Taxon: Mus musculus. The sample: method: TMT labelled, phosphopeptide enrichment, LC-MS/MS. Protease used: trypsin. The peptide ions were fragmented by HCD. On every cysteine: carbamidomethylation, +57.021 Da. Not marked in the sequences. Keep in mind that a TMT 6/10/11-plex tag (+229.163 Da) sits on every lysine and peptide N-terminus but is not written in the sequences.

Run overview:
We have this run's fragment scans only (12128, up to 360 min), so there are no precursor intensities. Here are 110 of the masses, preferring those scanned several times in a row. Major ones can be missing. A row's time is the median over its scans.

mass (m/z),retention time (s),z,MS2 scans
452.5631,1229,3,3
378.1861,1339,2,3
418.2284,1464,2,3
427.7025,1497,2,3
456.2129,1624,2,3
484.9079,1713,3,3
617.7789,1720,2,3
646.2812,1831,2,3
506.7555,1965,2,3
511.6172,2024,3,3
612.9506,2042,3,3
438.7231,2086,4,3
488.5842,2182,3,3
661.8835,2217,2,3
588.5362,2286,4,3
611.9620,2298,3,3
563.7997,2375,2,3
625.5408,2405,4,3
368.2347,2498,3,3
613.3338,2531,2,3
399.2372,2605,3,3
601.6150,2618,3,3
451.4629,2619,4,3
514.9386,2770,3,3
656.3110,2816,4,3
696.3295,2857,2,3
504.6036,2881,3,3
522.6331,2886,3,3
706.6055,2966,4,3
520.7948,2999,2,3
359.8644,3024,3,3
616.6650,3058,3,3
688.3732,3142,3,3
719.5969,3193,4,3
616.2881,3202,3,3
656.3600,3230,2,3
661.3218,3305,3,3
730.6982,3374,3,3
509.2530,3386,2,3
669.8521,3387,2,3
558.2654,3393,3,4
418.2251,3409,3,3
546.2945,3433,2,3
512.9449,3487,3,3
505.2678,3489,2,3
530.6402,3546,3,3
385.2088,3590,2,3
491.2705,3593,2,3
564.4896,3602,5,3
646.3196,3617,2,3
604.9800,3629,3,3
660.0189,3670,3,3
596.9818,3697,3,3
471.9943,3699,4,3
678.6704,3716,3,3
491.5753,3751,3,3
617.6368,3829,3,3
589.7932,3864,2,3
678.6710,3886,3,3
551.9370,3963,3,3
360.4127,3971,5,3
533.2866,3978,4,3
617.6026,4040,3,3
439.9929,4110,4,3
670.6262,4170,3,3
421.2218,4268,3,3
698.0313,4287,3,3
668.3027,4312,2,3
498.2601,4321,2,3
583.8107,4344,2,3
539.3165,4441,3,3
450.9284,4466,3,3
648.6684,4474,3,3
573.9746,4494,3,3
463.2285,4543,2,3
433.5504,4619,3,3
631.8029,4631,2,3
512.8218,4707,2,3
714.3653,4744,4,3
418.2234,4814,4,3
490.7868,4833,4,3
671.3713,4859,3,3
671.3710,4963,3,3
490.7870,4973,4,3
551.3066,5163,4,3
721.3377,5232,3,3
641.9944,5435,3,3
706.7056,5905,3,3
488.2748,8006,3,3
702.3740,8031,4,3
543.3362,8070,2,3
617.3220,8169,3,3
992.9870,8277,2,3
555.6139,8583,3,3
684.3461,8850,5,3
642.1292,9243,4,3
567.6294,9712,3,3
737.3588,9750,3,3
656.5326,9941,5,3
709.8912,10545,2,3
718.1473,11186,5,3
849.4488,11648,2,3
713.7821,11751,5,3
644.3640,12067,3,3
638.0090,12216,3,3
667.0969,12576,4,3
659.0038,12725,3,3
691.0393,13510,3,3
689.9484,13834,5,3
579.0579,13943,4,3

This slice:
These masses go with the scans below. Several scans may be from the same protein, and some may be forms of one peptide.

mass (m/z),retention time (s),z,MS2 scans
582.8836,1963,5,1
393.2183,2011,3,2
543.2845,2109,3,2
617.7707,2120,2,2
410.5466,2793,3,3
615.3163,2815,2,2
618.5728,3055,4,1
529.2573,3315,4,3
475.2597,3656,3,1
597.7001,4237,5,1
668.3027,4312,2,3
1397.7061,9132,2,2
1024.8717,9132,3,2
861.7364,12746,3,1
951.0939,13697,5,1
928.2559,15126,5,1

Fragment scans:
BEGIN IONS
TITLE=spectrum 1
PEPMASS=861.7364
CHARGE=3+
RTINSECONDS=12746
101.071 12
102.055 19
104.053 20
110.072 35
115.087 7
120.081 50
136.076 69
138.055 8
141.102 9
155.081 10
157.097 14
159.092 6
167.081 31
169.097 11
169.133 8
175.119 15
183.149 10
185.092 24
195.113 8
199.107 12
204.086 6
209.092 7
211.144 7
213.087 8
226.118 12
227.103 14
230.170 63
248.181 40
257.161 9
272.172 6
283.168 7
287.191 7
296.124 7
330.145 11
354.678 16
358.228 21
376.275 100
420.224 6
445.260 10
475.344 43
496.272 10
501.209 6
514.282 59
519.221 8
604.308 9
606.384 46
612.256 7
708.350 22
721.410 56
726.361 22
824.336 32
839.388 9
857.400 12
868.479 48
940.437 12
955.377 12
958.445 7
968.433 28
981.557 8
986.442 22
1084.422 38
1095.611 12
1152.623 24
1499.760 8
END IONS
Matches: {"GASS[Phospho]PDMEPSYGGGLFDMVK": 0.98}
Peak identities: 102.055 [immonium E], 104.053 [immonium M], 120.081 [immonium F], 136.076 [immonium Y], 157.097 [int. PS-CO], 167.081 [int. PS-H2O], 185.092 [int. PS], 199.107 [int. EP-CO], 209.092 [int. EP-H2O], 213.087 [int. PD], 227.103 [int. EP], 230.170 [cleaved tag], 287.191 [b1], 358.228 [b2], 376.275 [y1], 445.260 [b3], 475.344 [y2], 514.282 [b4-H3PO4], 519.221 [int. PSYGGG], 606.384 [y3], 612.256 [b4], 721.410 [y4], 726.361 [b6-H3PO4], 824.336 [b6], 857.400 [b7-H3PO4], 868.479 [y5], 955.377 [b7], 981.557 [y6], 986.442 [b8-H3PO4], 1084.422 [b8], 1095.611 [y8], 1152.623 [y9]

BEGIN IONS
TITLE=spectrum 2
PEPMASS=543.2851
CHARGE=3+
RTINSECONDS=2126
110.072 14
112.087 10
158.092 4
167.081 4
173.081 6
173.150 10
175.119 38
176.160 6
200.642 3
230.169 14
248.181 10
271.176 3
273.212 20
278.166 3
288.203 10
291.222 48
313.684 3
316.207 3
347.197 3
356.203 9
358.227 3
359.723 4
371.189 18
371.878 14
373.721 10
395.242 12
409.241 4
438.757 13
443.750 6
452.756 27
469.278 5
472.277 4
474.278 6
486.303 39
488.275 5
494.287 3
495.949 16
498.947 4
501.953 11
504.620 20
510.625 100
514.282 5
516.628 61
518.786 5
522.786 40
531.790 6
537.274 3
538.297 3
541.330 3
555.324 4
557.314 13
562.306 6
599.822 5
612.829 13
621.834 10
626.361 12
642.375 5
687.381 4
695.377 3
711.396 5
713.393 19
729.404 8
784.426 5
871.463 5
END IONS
Matches: {"RTATSASAS[Phospho]PTLR": 0.99}
Peak identities: 112.087 [immonium R-NH3], 158.092 [y1-NH3], 175.119 [y1], 230.169 [cleaved tag], 271.176 [y2-NH3], 278.166 [y5-H3PO4++], 288.203 [y2], 313.684 [y6-H3PO4++], 373.721 [b5++], 409.241 [b6++], 443.750 [b7-H2O++], 452.756 [b7++], 469.278 [y4-NH3], 486.303 [y4], 488.275 [b8++], 510.625 [precursor-H3PO4+++], 522.786 [b9-H3PO4++], 541.330 [b3-NH3], 555.324 [y5-H3PO4], 621.834 [b11-H3PO4++], 626.361 [y6-H3PO4], 642.375 [b4-NH3], 713.393 [y7-H3PO4], 729.404 [b5-NH3], 784.426 [y8-H3PO4], 871.463 [y9-H3PO4]

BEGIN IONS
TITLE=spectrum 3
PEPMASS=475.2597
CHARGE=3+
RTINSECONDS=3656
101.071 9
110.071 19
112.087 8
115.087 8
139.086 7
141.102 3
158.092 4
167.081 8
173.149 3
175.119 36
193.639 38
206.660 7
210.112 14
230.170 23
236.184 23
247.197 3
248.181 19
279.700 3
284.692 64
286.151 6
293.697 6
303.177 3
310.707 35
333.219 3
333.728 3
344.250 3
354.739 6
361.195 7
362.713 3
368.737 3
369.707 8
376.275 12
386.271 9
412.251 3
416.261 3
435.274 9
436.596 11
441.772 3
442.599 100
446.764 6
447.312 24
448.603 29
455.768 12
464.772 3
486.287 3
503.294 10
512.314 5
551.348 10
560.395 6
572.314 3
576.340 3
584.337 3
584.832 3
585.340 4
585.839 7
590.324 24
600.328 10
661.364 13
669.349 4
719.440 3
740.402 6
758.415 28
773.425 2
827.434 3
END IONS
Matches: {"RIS[Phospho]PASSLQR": 0.99}
Peak identities: 101.071 [immonium Q], 112.087 [immonium R-NH3], 158.092 [y1-NH3], 175.119 [y1], 193.639 [b1++], 230.170 [cleaved tag], 284.692 [b3-H3PO4++], 286.151 [y2-NH3], 303.177 [y2], 333.219 [b4-H3PO4++], 368.737 [b5-H3PO4++], 386.271 [b1], 412.251 [b6-H3PO4++], 416.261 [y3], 442.599 [precursor-H3PO4+++], 455.768 [b7-H3PO4++], 503.294 [y4], 512.314 [b8-H3PO4++], 572.314 [y5-H2O], 576.340 [b9-H3PO4++], 590.324 [y5], 661.364 [y6], 740.402 [y7-H2O], 758.415 [y7], 827.434 [y8-H3PO4]

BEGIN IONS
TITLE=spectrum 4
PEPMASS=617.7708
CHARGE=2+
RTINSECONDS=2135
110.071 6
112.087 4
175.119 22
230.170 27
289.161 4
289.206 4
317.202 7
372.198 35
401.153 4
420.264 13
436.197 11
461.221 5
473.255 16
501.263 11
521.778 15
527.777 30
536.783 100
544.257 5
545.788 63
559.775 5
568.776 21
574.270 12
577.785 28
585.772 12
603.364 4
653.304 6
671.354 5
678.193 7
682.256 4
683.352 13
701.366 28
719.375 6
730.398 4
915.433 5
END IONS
Matches: {"SSS[Phospho]LDM[Oxidation]NR": 0.50, "SS[Phospho]SLDM[Oxidation]NR": 0.45}
Same sequence; the site is what is uncertain.
Peak identities for the first candidate: 112.087 [immonium R-NH3], 175.119 [y1], 230.170 [cleaved tag], 289.161 [y2], 289.206 [a1], 317.202 [b1], 372.198 [y3-CH4SO], 436.197 [y3], 473.255 [b3-H3PO4], 568.776 [precursor-H3PO4++], 585.772 [precursor-CH4SO++], 701.366 [b5-H3PO4]

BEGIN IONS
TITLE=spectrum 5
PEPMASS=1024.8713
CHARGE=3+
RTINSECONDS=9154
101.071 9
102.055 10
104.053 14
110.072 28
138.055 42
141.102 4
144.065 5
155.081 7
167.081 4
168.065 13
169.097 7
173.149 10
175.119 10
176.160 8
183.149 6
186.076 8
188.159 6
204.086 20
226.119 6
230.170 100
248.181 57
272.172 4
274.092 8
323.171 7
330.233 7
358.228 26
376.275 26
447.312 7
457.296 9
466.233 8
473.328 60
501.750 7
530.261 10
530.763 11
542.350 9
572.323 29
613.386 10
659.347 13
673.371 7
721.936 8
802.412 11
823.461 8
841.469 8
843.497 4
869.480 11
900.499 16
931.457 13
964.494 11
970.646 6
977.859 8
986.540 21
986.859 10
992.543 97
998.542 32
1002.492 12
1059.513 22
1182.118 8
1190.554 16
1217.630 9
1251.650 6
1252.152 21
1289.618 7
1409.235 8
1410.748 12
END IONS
Matches: {"QVDTEEAGMVTAATASNVKAS[Phospho]PK": 0.99}
Peak identities: 101.071 [immonium Q], 102.055 [immonium E], 104.053 [immonium M], 230.170 [cleaved tag], 330.233 [a1], 358.228 [b1], 376.275 [y1], 457.296 [b2], 473.328 [y2], 542.350 [y3-H3PO4], 572.323 [b3], 613.386 [y4-H3PO4], 673.371 [b4], 721.936 [y10-H3PO4++], 802.412 [b5], 843.497 [y13-H3PO4++], 931.457 [b6], 970.646 [y5-H3PO4], 998.542 [y15-H2O++], 1002.492 [b7], 1059.513 [b8], 1190.554 [b9], 1251.650 [b21-H3PO4++], 1289.618 [b10]

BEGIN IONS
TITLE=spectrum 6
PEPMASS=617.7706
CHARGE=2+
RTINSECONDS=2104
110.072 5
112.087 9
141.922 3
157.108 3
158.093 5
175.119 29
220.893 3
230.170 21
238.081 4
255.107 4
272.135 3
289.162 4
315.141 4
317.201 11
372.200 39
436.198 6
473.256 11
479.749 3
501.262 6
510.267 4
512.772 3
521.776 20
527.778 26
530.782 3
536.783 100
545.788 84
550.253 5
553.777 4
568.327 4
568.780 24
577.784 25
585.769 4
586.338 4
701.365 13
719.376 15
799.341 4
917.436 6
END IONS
Matches: {"SSS[Phospho]LDM[Oxidation]NR": 0.50, "SS[Phospho]SLDM[Oxidation]NR": 0.45}
Same sequence; the site is what is uncertain.
Peak identities for the first candidate: 112.087 [immonium R-NH3], 157.108 [y1-H2O], 158.093 [y1-NH3], 175.119 [y1], 230.170 [cleaved tag], 272.135 [y2-NH3], 289.162 [y2], 317.201 [b1], 372.200 [y3-CH4SO], 436.198 [y3], 473.256 [b3-H3PO4], 568.780 [precursor-H3PO4++], 585.769 [precursor-CH4SO++], 586.338 [b4-H3PO4], 701.365 [b5-H3PO4], 799.341 [b5]

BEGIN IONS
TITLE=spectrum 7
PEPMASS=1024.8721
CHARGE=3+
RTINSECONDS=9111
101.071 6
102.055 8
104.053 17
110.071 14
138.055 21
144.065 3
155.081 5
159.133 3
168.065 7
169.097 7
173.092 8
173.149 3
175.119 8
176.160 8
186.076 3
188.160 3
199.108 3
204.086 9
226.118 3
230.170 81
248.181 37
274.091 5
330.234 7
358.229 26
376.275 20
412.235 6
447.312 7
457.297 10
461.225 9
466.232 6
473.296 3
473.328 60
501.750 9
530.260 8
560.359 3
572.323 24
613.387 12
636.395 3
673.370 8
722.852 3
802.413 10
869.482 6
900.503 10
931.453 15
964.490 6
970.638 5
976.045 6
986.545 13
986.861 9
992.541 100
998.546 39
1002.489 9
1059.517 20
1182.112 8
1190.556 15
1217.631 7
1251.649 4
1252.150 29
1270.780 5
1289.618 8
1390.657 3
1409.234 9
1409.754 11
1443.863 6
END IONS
The same precursor as scan 5. The peaks in common include scan 5's b5, b6, b7, b8, b9, b10, y1 and y2.
Matches: {"QVDTEEAGMVTAATASNVKAS[Phospho]PK": 0.95}
Peak identities: 101.071 [immonium Q], 102.055 [immonium E], 104.053 [immonium M], 230.170 [cleaved tag], 330.234 [a1], 358.229 [b1], 376.275 [y1], 457.297 [b2], 473.328 [y2], 572.323 [b3], 613.387 [y4-H3PO4], 673.370 [b4], 802.413 [b5], 931.453 [b6], 970.638 [y5-H3PO4], 998.546 [y15-H2O++], 1002.489 [b7], 1059.517 [b8], 1190.556 [b9], 1251.649 [b21-H3PO4++], 1270.780 [y8-H3PO4], 1289.618 [b10], 1390.657 [b11]

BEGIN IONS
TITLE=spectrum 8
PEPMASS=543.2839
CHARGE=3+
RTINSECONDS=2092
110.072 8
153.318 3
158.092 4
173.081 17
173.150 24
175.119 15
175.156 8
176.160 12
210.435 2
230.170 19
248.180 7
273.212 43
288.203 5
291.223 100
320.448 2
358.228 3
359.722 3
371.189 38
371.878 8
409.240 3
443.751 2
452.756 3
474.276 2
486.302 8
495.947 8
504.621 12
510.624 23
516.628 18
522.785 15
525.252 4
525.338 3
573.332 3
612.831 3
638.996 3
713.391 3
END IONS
Same precursor as scan 2. A modification may sit on another residue here, which would move the fragments between the two sites. Shared peaks include scan 2's b6++, y1, y2 and y4.
Matches: {"RTATSAS[Phospho]ASPTLR": 0.65, "RTATSASAS[Phospho]PTLR": 0.25}
Same sequence; the site is what is uncertain.
Peak identities for the first candidate: 158.092 [y1-NH3], 175.119 [y1], 230.170 [cleaved tag], 288.203 [y2], 409.240 [b6++], 443.751 [b7-H3PO4++], 486.302 [y4], 510.624 [precursor-H3PO4+++], 522.785 [b9-H3PO4++], 573.332 [y5], 713.391 [y7-H3PO4]

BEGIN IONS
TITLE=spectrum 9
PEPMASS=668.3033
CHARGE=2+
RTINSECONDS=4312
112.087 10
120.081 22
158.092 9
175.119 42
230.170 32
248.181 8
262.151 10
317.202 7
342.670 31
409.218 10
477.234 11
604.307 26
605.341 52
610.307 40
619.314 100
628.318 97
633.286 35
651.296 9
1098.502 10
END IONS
Matches: {"SCSS[Phospho]PVFSR": 0.85, "SCS[Phospho]SPVFSR": 0.10}
Same sequence; the site is what is uncertain.
Peak identities for the first candidate: 112.087 [immonium R-NH3], 120.081 [immonium F], 158.092 [y1-NH3], 175.119 [y1], 230.170 [cleaved tag], 262.151 [y2], 317.202 [b1], 409.218 [y3], 477.234 [b2], 605.341 [y5], 619.314 [precursor-H3PO4++], 633.286 [b4-H3PO4]

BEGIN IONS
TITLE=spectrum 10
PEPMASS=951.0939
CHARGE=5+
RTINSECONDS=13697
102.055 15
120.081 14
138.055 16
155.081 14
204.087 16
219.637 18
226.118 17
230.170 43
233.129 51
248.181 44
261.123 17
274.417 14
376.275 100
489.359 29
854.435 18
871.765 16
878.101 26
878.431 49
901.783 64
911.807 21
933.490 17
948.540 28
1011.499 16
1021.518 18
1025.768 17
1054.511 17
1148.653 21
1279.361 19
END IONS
Matches: unidentified

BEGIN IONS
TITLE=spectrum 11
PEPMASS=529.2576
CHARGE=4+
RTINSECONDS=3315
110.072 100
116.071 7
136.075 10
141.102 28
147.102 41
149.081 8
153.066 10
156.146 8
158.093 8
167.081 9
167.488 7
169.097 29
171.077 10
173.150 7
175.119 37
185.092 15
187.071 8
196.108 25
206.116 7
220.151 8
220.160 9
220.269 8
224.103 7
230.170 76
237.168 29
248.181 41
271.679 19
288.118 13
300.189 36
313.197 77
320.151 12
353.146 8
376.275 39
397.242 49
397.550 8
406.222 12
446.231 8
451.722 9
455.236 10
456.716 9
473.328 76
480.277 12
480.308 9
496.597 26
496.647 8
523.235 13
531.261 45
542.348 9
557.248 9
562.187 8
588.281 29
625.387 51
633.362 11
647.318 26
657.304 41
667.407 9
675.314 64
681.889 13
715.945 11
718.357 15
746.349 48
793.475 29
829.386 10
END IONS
Matches: {"EGDGSATTDAAPATS[Phospho]PK": 0.95}
Peak identities: 230.170 [cleaved tag], 237.168 [y2++], 271.679 [y3-H3PO4++], 288.118 [int. TDA], 376.275 [y1], 446.231 [y6-H2O++], 455.236 [y6++], 473.328 [y2], 531.261 [b3], 542.348 [y3-H3PO4], 588.281 [b4], 647.318 [a5], 657.304 [b5-H2O], 675.314 [b5], 718.357 [a6], 746.349 [b6], 829.386 [b7-H2O]

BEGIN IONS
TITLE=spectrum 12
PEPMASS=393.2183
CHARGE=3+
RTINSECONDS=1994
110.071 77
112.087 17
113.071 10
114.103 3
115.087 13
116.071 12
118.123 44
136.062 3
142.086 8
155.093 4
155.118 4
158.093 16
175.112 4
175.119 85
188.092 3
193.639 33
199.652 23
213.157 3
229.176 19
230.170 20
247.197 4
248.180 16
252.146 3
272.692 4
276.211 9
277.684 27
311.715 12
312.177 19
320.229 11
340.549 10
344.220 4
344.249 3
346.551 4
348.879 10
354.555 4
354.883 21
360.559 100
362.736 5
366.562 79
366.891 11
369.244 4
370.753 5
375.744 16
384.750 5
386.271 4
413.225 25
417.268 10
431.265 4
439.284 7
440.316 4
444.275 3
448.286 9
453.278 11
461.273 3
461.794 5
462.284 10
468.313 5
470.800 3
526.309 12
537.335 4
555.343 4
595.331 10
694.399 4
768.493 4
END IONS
Matches: {"RVS[Phospho]LTHR": 0.99}
Peak identities: 110.071 [immonium H], 112.087 [immonium R-NH3], 158.093 [y1-NH3], 175.119 [y1], 193.639 [b1++], 230.170 [cleaved tag], 277.684 [b3-H3PO4++], 312.177 [y2], 360.559 [precursor-H3PO4+++], 384.750 [b5-H3PO4++], 386.271 [b1], 413.225 [y3], 453.278 [b6-H3PO4++], 468.313 [b2-NH3], 526.309 [y4], 595.331 [y5-H3PO4], 694.399 [y6-H3PO4], 768.493 [b5-H3PO4]

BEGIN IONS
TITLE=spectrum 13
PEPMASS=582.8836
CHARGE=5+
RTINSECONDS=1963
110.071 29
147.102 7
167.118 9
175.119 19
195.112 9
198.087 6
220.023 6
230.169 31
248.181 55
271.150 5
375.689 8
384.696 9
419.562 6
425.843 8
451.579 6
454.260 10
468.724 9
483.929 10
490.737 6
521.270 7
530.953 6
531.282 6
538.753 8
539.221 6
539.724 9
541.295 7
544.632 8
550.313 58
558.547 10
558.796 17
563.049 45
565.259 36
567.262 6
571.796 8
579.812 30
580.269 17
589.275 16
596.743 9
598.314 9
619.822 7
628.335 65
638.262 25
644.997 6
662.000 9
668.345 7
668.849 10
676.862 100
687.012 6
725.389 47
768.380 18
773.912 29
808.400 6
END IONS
Matches: {"SHSGTS[Phospho]PDNTAPPPPPPRPQPSHSR": 0.70, "SHSGT[Phospho]SPDNTAPPPPPPRPQPSHSR": 0.30}
Same sequence; the site is what is uncertain.
Peak identities for the first candidate: 110.071 [immonium H], 167.118 [int. PP-CO], 175.119 [y1], 195.112 [int. PP], 230.169 [cleaved tag], 271.150 [b3++], 384.696 [b6-H3PO4++], 451.579 [y12+++], 454.260 [b2], 483.929 [y13+++], 490.737 [b8-H3PO4++], 531.282 [y9++], 539.724 [b8++], 541.295 [b3], 579.812 [y10++], 596.743 [b9++], 598.314 [b4], 619.822 [y11-NH3++], 628.335 [y11++], 638.262 [b10-H2O++], 668.345 [y12-NH3++], 668.849 [y12-NH3++ 13C], 676.862 [y12++], 725.389 [y13++], 768.380 [b6-H3PO4], 773.912 [y14++], 808.400 [y7]

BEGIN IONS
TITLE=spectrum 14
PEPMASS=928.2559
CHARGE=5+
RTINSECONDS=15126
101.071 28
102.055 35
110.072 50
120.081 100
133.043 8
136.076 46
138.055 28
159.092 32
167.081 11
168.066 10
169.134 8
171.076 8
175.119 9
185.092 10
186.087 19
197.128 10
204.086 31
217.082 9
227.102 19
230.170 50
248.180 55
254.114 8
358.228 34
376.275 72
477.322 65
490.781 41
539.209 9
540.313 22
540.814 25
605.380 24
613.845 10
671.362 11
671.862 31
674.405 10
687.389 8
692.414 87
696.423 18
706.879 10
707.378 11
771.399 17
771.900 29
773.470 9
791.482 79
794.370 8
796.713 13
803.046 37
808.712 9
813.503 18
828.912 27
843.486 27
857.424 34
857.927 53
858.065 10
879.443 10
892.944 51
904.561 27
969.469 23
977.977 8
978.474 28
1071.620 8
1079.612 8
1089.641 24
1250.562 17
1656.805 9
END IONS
Matches: {"QPLQFHVFDAEDGATS[Phospho]PSSDTFLGSTECTLGQIVSQTK": 0.55, "QPLQFHVFDAEDGAT[Phospho]SPSSDTFLGSTECTLGQIVSQTK": 0.10, "another sequence or form": 0.35}
Same sequence; the site is what is uncertain.
Peak identities for the first candidate: 101.071 [immonium Q], 102.055 [immonium E], 110.072 [immonium H], 120.081 [immonium F], 133.043 [immonium C(cam)], 167.081 [int. PS-H2O], 185.092 [int. PS], 186.087 [int. GQ], 217.082 [int. DT], 230.170 [cleaved tag], 358.228 [b1], 376.275 [y1], 477.322 [y2], 490.781 [b6++], 540.313 [b7++], 540.814 [b7++ 13C], 605.380 [y3], 613.845 [b8++], 671.362 [b9++], 674.405 [y4-H2O], 692.414 [y4], 696.423 [b4], 706.879 [b10++], 707.378 [b10++ 13C], 771.399 [b11++], 771.900 [b11++ 13C], 773.470 [y5-H2O], 791.482 [y5], 828.912 [b12++], 843.486 [b5], 857.424 [b13++], 857.927 [b13++ 13C], 892.944 [b14++], 904.561 [y6], 977.977 [b16-H3PO4++], 1079.612 [b7], 1089.641 [y8], 1656.805 [b12]

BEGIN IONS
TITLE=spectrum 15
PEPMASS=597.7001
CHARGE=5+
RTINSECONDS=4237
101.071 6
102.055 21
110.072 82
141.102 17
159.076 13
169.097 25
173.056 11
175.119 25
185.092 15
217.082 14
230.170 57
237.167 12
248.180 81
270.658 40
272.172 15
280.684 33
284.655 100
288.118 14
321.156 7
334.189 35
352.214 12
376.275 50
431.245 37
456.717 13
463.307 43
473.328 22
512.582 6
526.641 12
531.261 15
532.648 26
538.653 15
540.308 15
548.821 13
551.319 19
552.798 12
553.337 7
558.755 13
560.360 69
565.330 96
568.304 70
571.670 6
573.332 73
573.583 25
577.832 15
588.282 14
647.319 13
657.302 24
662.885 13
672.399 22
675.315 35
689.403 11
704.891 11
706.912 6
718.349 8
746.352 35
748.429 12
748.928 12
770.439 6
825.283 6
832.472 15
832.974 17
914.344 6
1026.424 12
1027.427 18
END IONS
Compared with scan 11, the neutral mass is about 870.46 Da heavier. Shared peaks include that scan's b3, b4, b5, b6 and y1. Shifted by that mass, divided by the ion's charge: that scan's y2++ to 672.399 (y8++ here).
Matches: {"EGDGSATTDAAPATS[Phospho]PKAEEPSK": 0.75, "EGDGSATT[Phospho]DAAPATSPKAEEPSK": 0.05, "EGDGSAT[Phospho]TDAAPATSPKAEEPSK": 0.05}
Same sequence; the site is what is uncertain.
Peak identities for the first candidate: 102.055 [immonium E], 230.170 [cleaved tag], 272.172 [y3-NH3++], 280.684 [y3++], 288.118 [int. TDA], 376.275 [y1], 463.307 [y2], 531.261 [b3], 560.360 [y3], 588.282 [b4], 647.319 [a5], 657.302 [b5-H2O], 672.399 [y8++], 675.315 [b5], 689.403 [y4], 706.912 [y9-H3PO4++], 746.352 [b6]

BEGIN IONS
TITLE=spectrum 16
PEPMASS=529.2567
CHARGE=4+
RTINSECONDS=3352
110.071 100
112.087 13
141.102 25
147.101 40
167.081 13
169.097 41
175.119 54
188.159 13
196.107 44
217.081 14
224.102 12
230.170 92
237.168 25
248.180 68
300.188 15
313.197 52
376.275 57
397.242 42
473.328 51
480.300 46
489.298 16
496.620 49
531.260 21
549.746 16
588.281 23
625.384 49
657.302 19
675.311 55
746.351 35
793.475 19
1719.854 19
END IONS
Same precursor as scan 11. The peaks in common include scan 11's b3, b4, b5, b6, y1, y2 and y2++.
Matches: {"EGDGSATTDAAPATS[Phospho]PK": 0.55, "EGDGSATTDAAPAT[Phospho]SPK": 0.15, "EGDGSATT[Phospho]DAAPATSPK": 0.10, "EGDGSAT[Phospho]TDAAPATSPK": 0.05}
Same sequence; the site is what is uncertain.
Peak identities for the first candidate: 230.170 [cleaved tag], 237.168 [y2++], 376.275 [y1], 473.328 [y2], 531.260 [b3], 588.281 [b4], 657.302 [b5-H2O], 675.311 [b5], 746.351 [b6]

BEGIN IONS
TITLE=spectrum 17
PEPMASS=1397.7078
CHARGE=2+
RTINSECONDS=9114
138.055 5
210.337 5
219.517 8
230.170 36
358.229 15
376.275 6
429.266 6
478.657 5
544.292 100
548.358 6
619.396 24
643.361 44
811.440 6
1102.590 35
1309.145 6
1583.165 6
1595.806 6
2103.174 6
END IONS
Matches: {"QADVPAAVTDAAATT[Phospho]PAAEDAATK": 0.60, "QADVPAAVT[Phospho]DAAATTPAAEDAATK": 0.20, "QADVPAAVTDAAAT[Phospho]TPAAEDAATK": 0.10}
Same sequence; the site is what is uncertain.
Peak identities for the first candidate: 230.170 [cleaved tag], 358.229 [b1], 376.275 [y1], 429.266 [b2], 544.292 [b3], 548.358 [y3], 619.396 [y4], 643.361 [b4], 811.440 [b6], 1102.590 [y9]

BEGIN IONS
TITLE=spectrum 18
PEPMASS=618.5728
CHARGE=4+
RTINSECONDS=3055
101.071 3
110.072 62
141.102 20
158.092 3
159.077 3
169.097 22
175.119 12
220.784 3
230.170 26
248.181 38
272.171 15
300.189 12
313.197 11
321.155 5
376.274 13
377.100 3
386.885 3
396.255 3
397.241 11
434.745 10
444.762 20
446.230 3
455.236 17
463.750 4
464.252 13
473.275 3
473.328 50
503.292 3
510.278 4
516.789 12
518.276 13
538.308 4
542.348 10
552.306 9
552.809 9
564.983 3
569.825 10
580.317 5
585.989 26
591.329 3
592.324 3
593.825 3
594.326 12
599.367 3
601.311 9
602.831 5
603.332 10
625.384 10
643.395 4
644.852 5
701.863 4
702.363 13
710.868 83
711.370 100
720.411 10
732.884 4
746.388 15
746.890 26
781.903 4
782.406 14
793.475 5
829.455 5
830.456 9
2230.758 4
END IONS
Against scan 11, the neutral mass is about 357.26 Da heavier. Shared peaks include that scan's y1, y2 and y6++.
Matches: {"KEGDGSATTDAAPATS[Phospho]PK": 0.95}
Peak identities: 230.170 [cleaved tag], 376.274 [y1], 444.762 [b4++], 446.230 [y6-H2O++], 455.236 [y6++], 473.275 [b5++], 473.328 [y2], 516.789 [b6++], 542.348 [y3-H3PO4], 552.306 [b7++], 552.809 [b7++ 13C], 593.825 [b8-H2O++], 602.831 [b8++], 643.395 [y4-H3PO4], 701.863 [b10-H2O++], 710.868 [b10++], 711.370 [b10++ 13C], 746.388 [b11++], 746.890 [b11++ 13C], 781.903 [b12++]

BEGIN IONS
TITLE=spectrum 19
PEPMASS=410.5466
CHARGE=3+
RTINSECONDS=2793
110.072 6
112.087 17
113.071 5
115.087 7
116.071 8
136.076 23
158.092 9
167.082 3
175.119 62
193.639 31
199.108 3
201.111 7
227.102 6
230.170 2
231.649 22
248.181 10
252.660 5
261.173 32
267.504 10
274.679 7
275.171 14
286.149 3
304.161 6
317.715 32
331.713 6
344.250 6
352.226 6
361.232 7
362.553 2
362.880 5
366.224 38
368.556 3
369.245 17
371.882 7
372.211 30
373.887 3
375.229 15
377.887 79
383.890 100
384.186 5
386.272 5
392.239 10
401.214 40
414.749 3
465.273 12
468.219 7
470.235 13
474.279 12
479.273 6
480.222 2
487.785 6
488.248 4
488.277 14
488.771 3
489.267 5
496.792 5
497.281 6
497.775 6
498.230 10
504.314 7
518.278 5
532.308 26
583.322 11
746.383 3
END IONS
Matches: {"RYLS[Phospho]PER": 0.99}
Peak identities: 112.087 [immonium R-NH3], 136.076 [immonium Y], 158.092 [y1-NH3], 175.119 [y1], 193.639 [b1++], 199.108 [int. PE-CO], 201.111 [y3++], 227.102 [int. PE], 230.170 [cleaved tag], 275.171 [b2++], 286.149 [y2-H2O], 304.161 [y2], 331.713 [b3++], 366.224 [b4-H3PO4++], 377.887 [precursor-H3PO4+++], 384.186 [y3-NH3], 386.272 [b1], 401.214 [y3], 414.749 [b5-H3PO4++], 470.235 [y4-H3PO4], 479.273 [b6-H3PO4++], 532.308 [b2-NH3], 583.322 [y5-H3PO4], 746.383 [y6-H3PO4]

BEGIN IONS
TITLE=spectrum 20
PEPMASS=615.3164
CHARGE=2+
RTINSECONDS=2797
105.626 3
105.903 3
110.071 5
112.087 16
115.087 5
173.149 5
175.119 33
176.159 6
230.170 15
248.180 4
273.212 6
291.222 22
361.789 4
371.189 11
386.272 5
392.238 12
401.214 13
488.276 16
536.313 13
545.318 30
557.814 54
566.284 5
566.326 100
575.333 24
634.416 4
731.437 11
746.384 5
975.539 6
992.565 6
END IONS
Same neutral mass as scan 19, at another charge and at about the same time. The peaks in common include that scan's b1, y1 and y3.
Matches: {"RYLS[Phospho]PER": 0.90}
Peak identities: 112.087 [immonium R-NH3], 175.119 [y1], 230.170 [cleaved tag], 386.272 [b1], 401.214 [y3], 566.326 [precursor-H3PO4++], 634.416 [a3], 731.437 [b4-H3PO4], 746.384 [y6-H3PO4]

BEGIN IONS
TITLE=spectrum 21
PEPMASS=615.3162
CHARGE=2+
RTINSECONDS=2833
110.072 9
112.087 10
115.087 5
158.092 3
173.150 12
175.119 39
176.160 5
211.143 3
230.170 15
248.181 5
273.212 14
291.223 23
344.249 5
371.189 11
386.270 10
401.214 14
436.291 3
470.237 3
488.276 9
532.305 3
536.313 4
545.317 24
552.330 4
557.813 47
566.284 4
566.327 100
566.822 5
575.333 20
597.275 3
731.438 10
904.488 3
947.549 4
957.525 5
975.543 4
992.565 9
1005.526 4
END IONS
Same neutral mass as scan 19, in a different charge state. The peaks in common include that scan's b1, y1 and y3.
Matches: {"RYLS[Phospho]PER": 0.85, "another sequence or form": 0.15}
Peak identities: 112.087 [immonium R-NH3], 158.092 [y1-NH3], 175.119 [y1], 230.170 [cleaved tag], 386.270 [b1], 401.214 [y3], 470.237 [y4-H3PO4], 532.305 [b2-NH3], 566.327 [precursor-H3PO4++], 731.438 [b4-H3PO4], 957.525 [b6-H3PO4]

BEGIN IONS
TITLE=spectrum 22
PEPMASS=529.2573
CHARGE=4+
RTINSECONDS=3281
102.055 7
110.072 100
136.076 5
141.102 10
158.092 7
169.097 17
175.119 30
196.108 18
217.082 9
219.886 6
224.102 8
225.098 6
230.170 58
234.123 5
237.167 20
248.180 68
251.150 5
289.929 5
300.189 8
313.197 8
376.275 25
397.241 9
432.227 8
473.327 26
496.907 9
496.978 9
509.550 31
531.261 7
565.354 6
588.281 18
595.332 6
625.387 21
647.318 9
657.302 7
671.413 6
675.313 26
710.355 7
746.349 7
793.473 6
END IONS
Same precursor as scan 11. Recurring here: scan 11's b3, b4, b5, b6, y1, y2 and y2++.
Matches: {"EGDGSATTDAAPATS[Phospho]PK": 0.50, "EGDGSATTDAAPAT[Phospho]SPK": 0.15, "EGDGSAT[Phospho]TDAAPATSPK": 0.10, "EGDGSATT[Phospho]DAAPATSPK": 0.10}
Same sequence; the site is what is uncertain.
Peak identities for the first candidate: 102.055 [immonium E], 230.170 [cleaved tag], 237.167 [y2++], 376.275 [y1], 473.327 [y2], 531.261 [b3], 588.281 [b4], 647.318 [a5], 657.302 [b5-H2O], 675.313 [b5], 746.349 [b6]

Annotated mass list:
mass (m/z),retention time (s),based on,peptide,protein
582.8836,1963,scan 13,SHSGTS[Phospho]PDNTAPPPPPPRPQPSHSR (site uncertain),Reps1
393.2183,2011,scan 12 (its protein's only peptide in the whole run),RVS[Phospho]LTHR,Ppp1r16a (rests on one peptide)
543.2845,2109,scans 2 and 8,RTATSASAS[Phospho]PTLR,Dnajc6
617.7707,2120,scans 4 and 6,SSS[Phospho]LDM[Oxidation]NR (site uncertain),Reps1
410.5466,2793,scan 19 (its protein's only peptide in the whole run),RYLS[Phospho]PER,Eml2 (rests on one peptide)
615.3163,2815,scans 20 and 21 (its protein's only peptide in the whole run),RYLS[Phospho]PER,Eml2 (rests on one peptide)
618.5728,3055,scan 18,KEGDGSATTDAAPATS[Phospho]PK,Gap43
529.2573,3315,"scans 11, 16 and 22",EGDGSATTDAAPATS[Phospho]PK,Gap43
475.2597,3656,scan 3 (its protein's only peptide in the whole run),RIS[Phospho]PASSLQR,Sh3pxd2a (rests on one peptide)
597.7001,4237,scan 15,EGDGSATTDAAPATS[Phospho]PKAEEPSK (site uncertain),Gap43
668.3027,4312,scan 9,SCSS[Phospho]PVFSR (site uncertain),Cpne6
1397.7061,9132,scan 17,QADVPAAVTDAAATT[Phospho]PAAEDAATK (site uncertain),Gap43
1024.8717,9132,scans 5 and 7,QVDTEEAGMVTAATASNVKAS[Phospho]PK,Psip1
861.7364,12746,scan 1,GASS[Phospho]PDMEPSYGGGLFDMVK,Dnajc6
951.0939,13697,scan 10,unlabelled,-
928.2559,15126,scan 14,QPLQFHVFDAEDGATS[Phospho]PSSDTFLGSTECTLGQIVSQTK (uncertain),"Cpne6, if the peptide is right"

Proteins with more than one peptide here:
- Scans 1, 2 and 8: 2 peptides of Auxilin (Dnajc6, Q80TZ3). These scans cover residues 33-52 and 587-599 of its 938 residues.
- Scans 4, 6 and 13: 2 peptides of RalBP1-associated Eps domain-containing protein 1 (Reps1, O54916). These scans cover residues 534-566 of its 795 residues.
- Scans 11, 15, 16, 17, 18 and 22: 4 peptides of Neuromodulin (Gap43, P06837). These scans cover residues 81-104 and 158-181 of its 227 residues.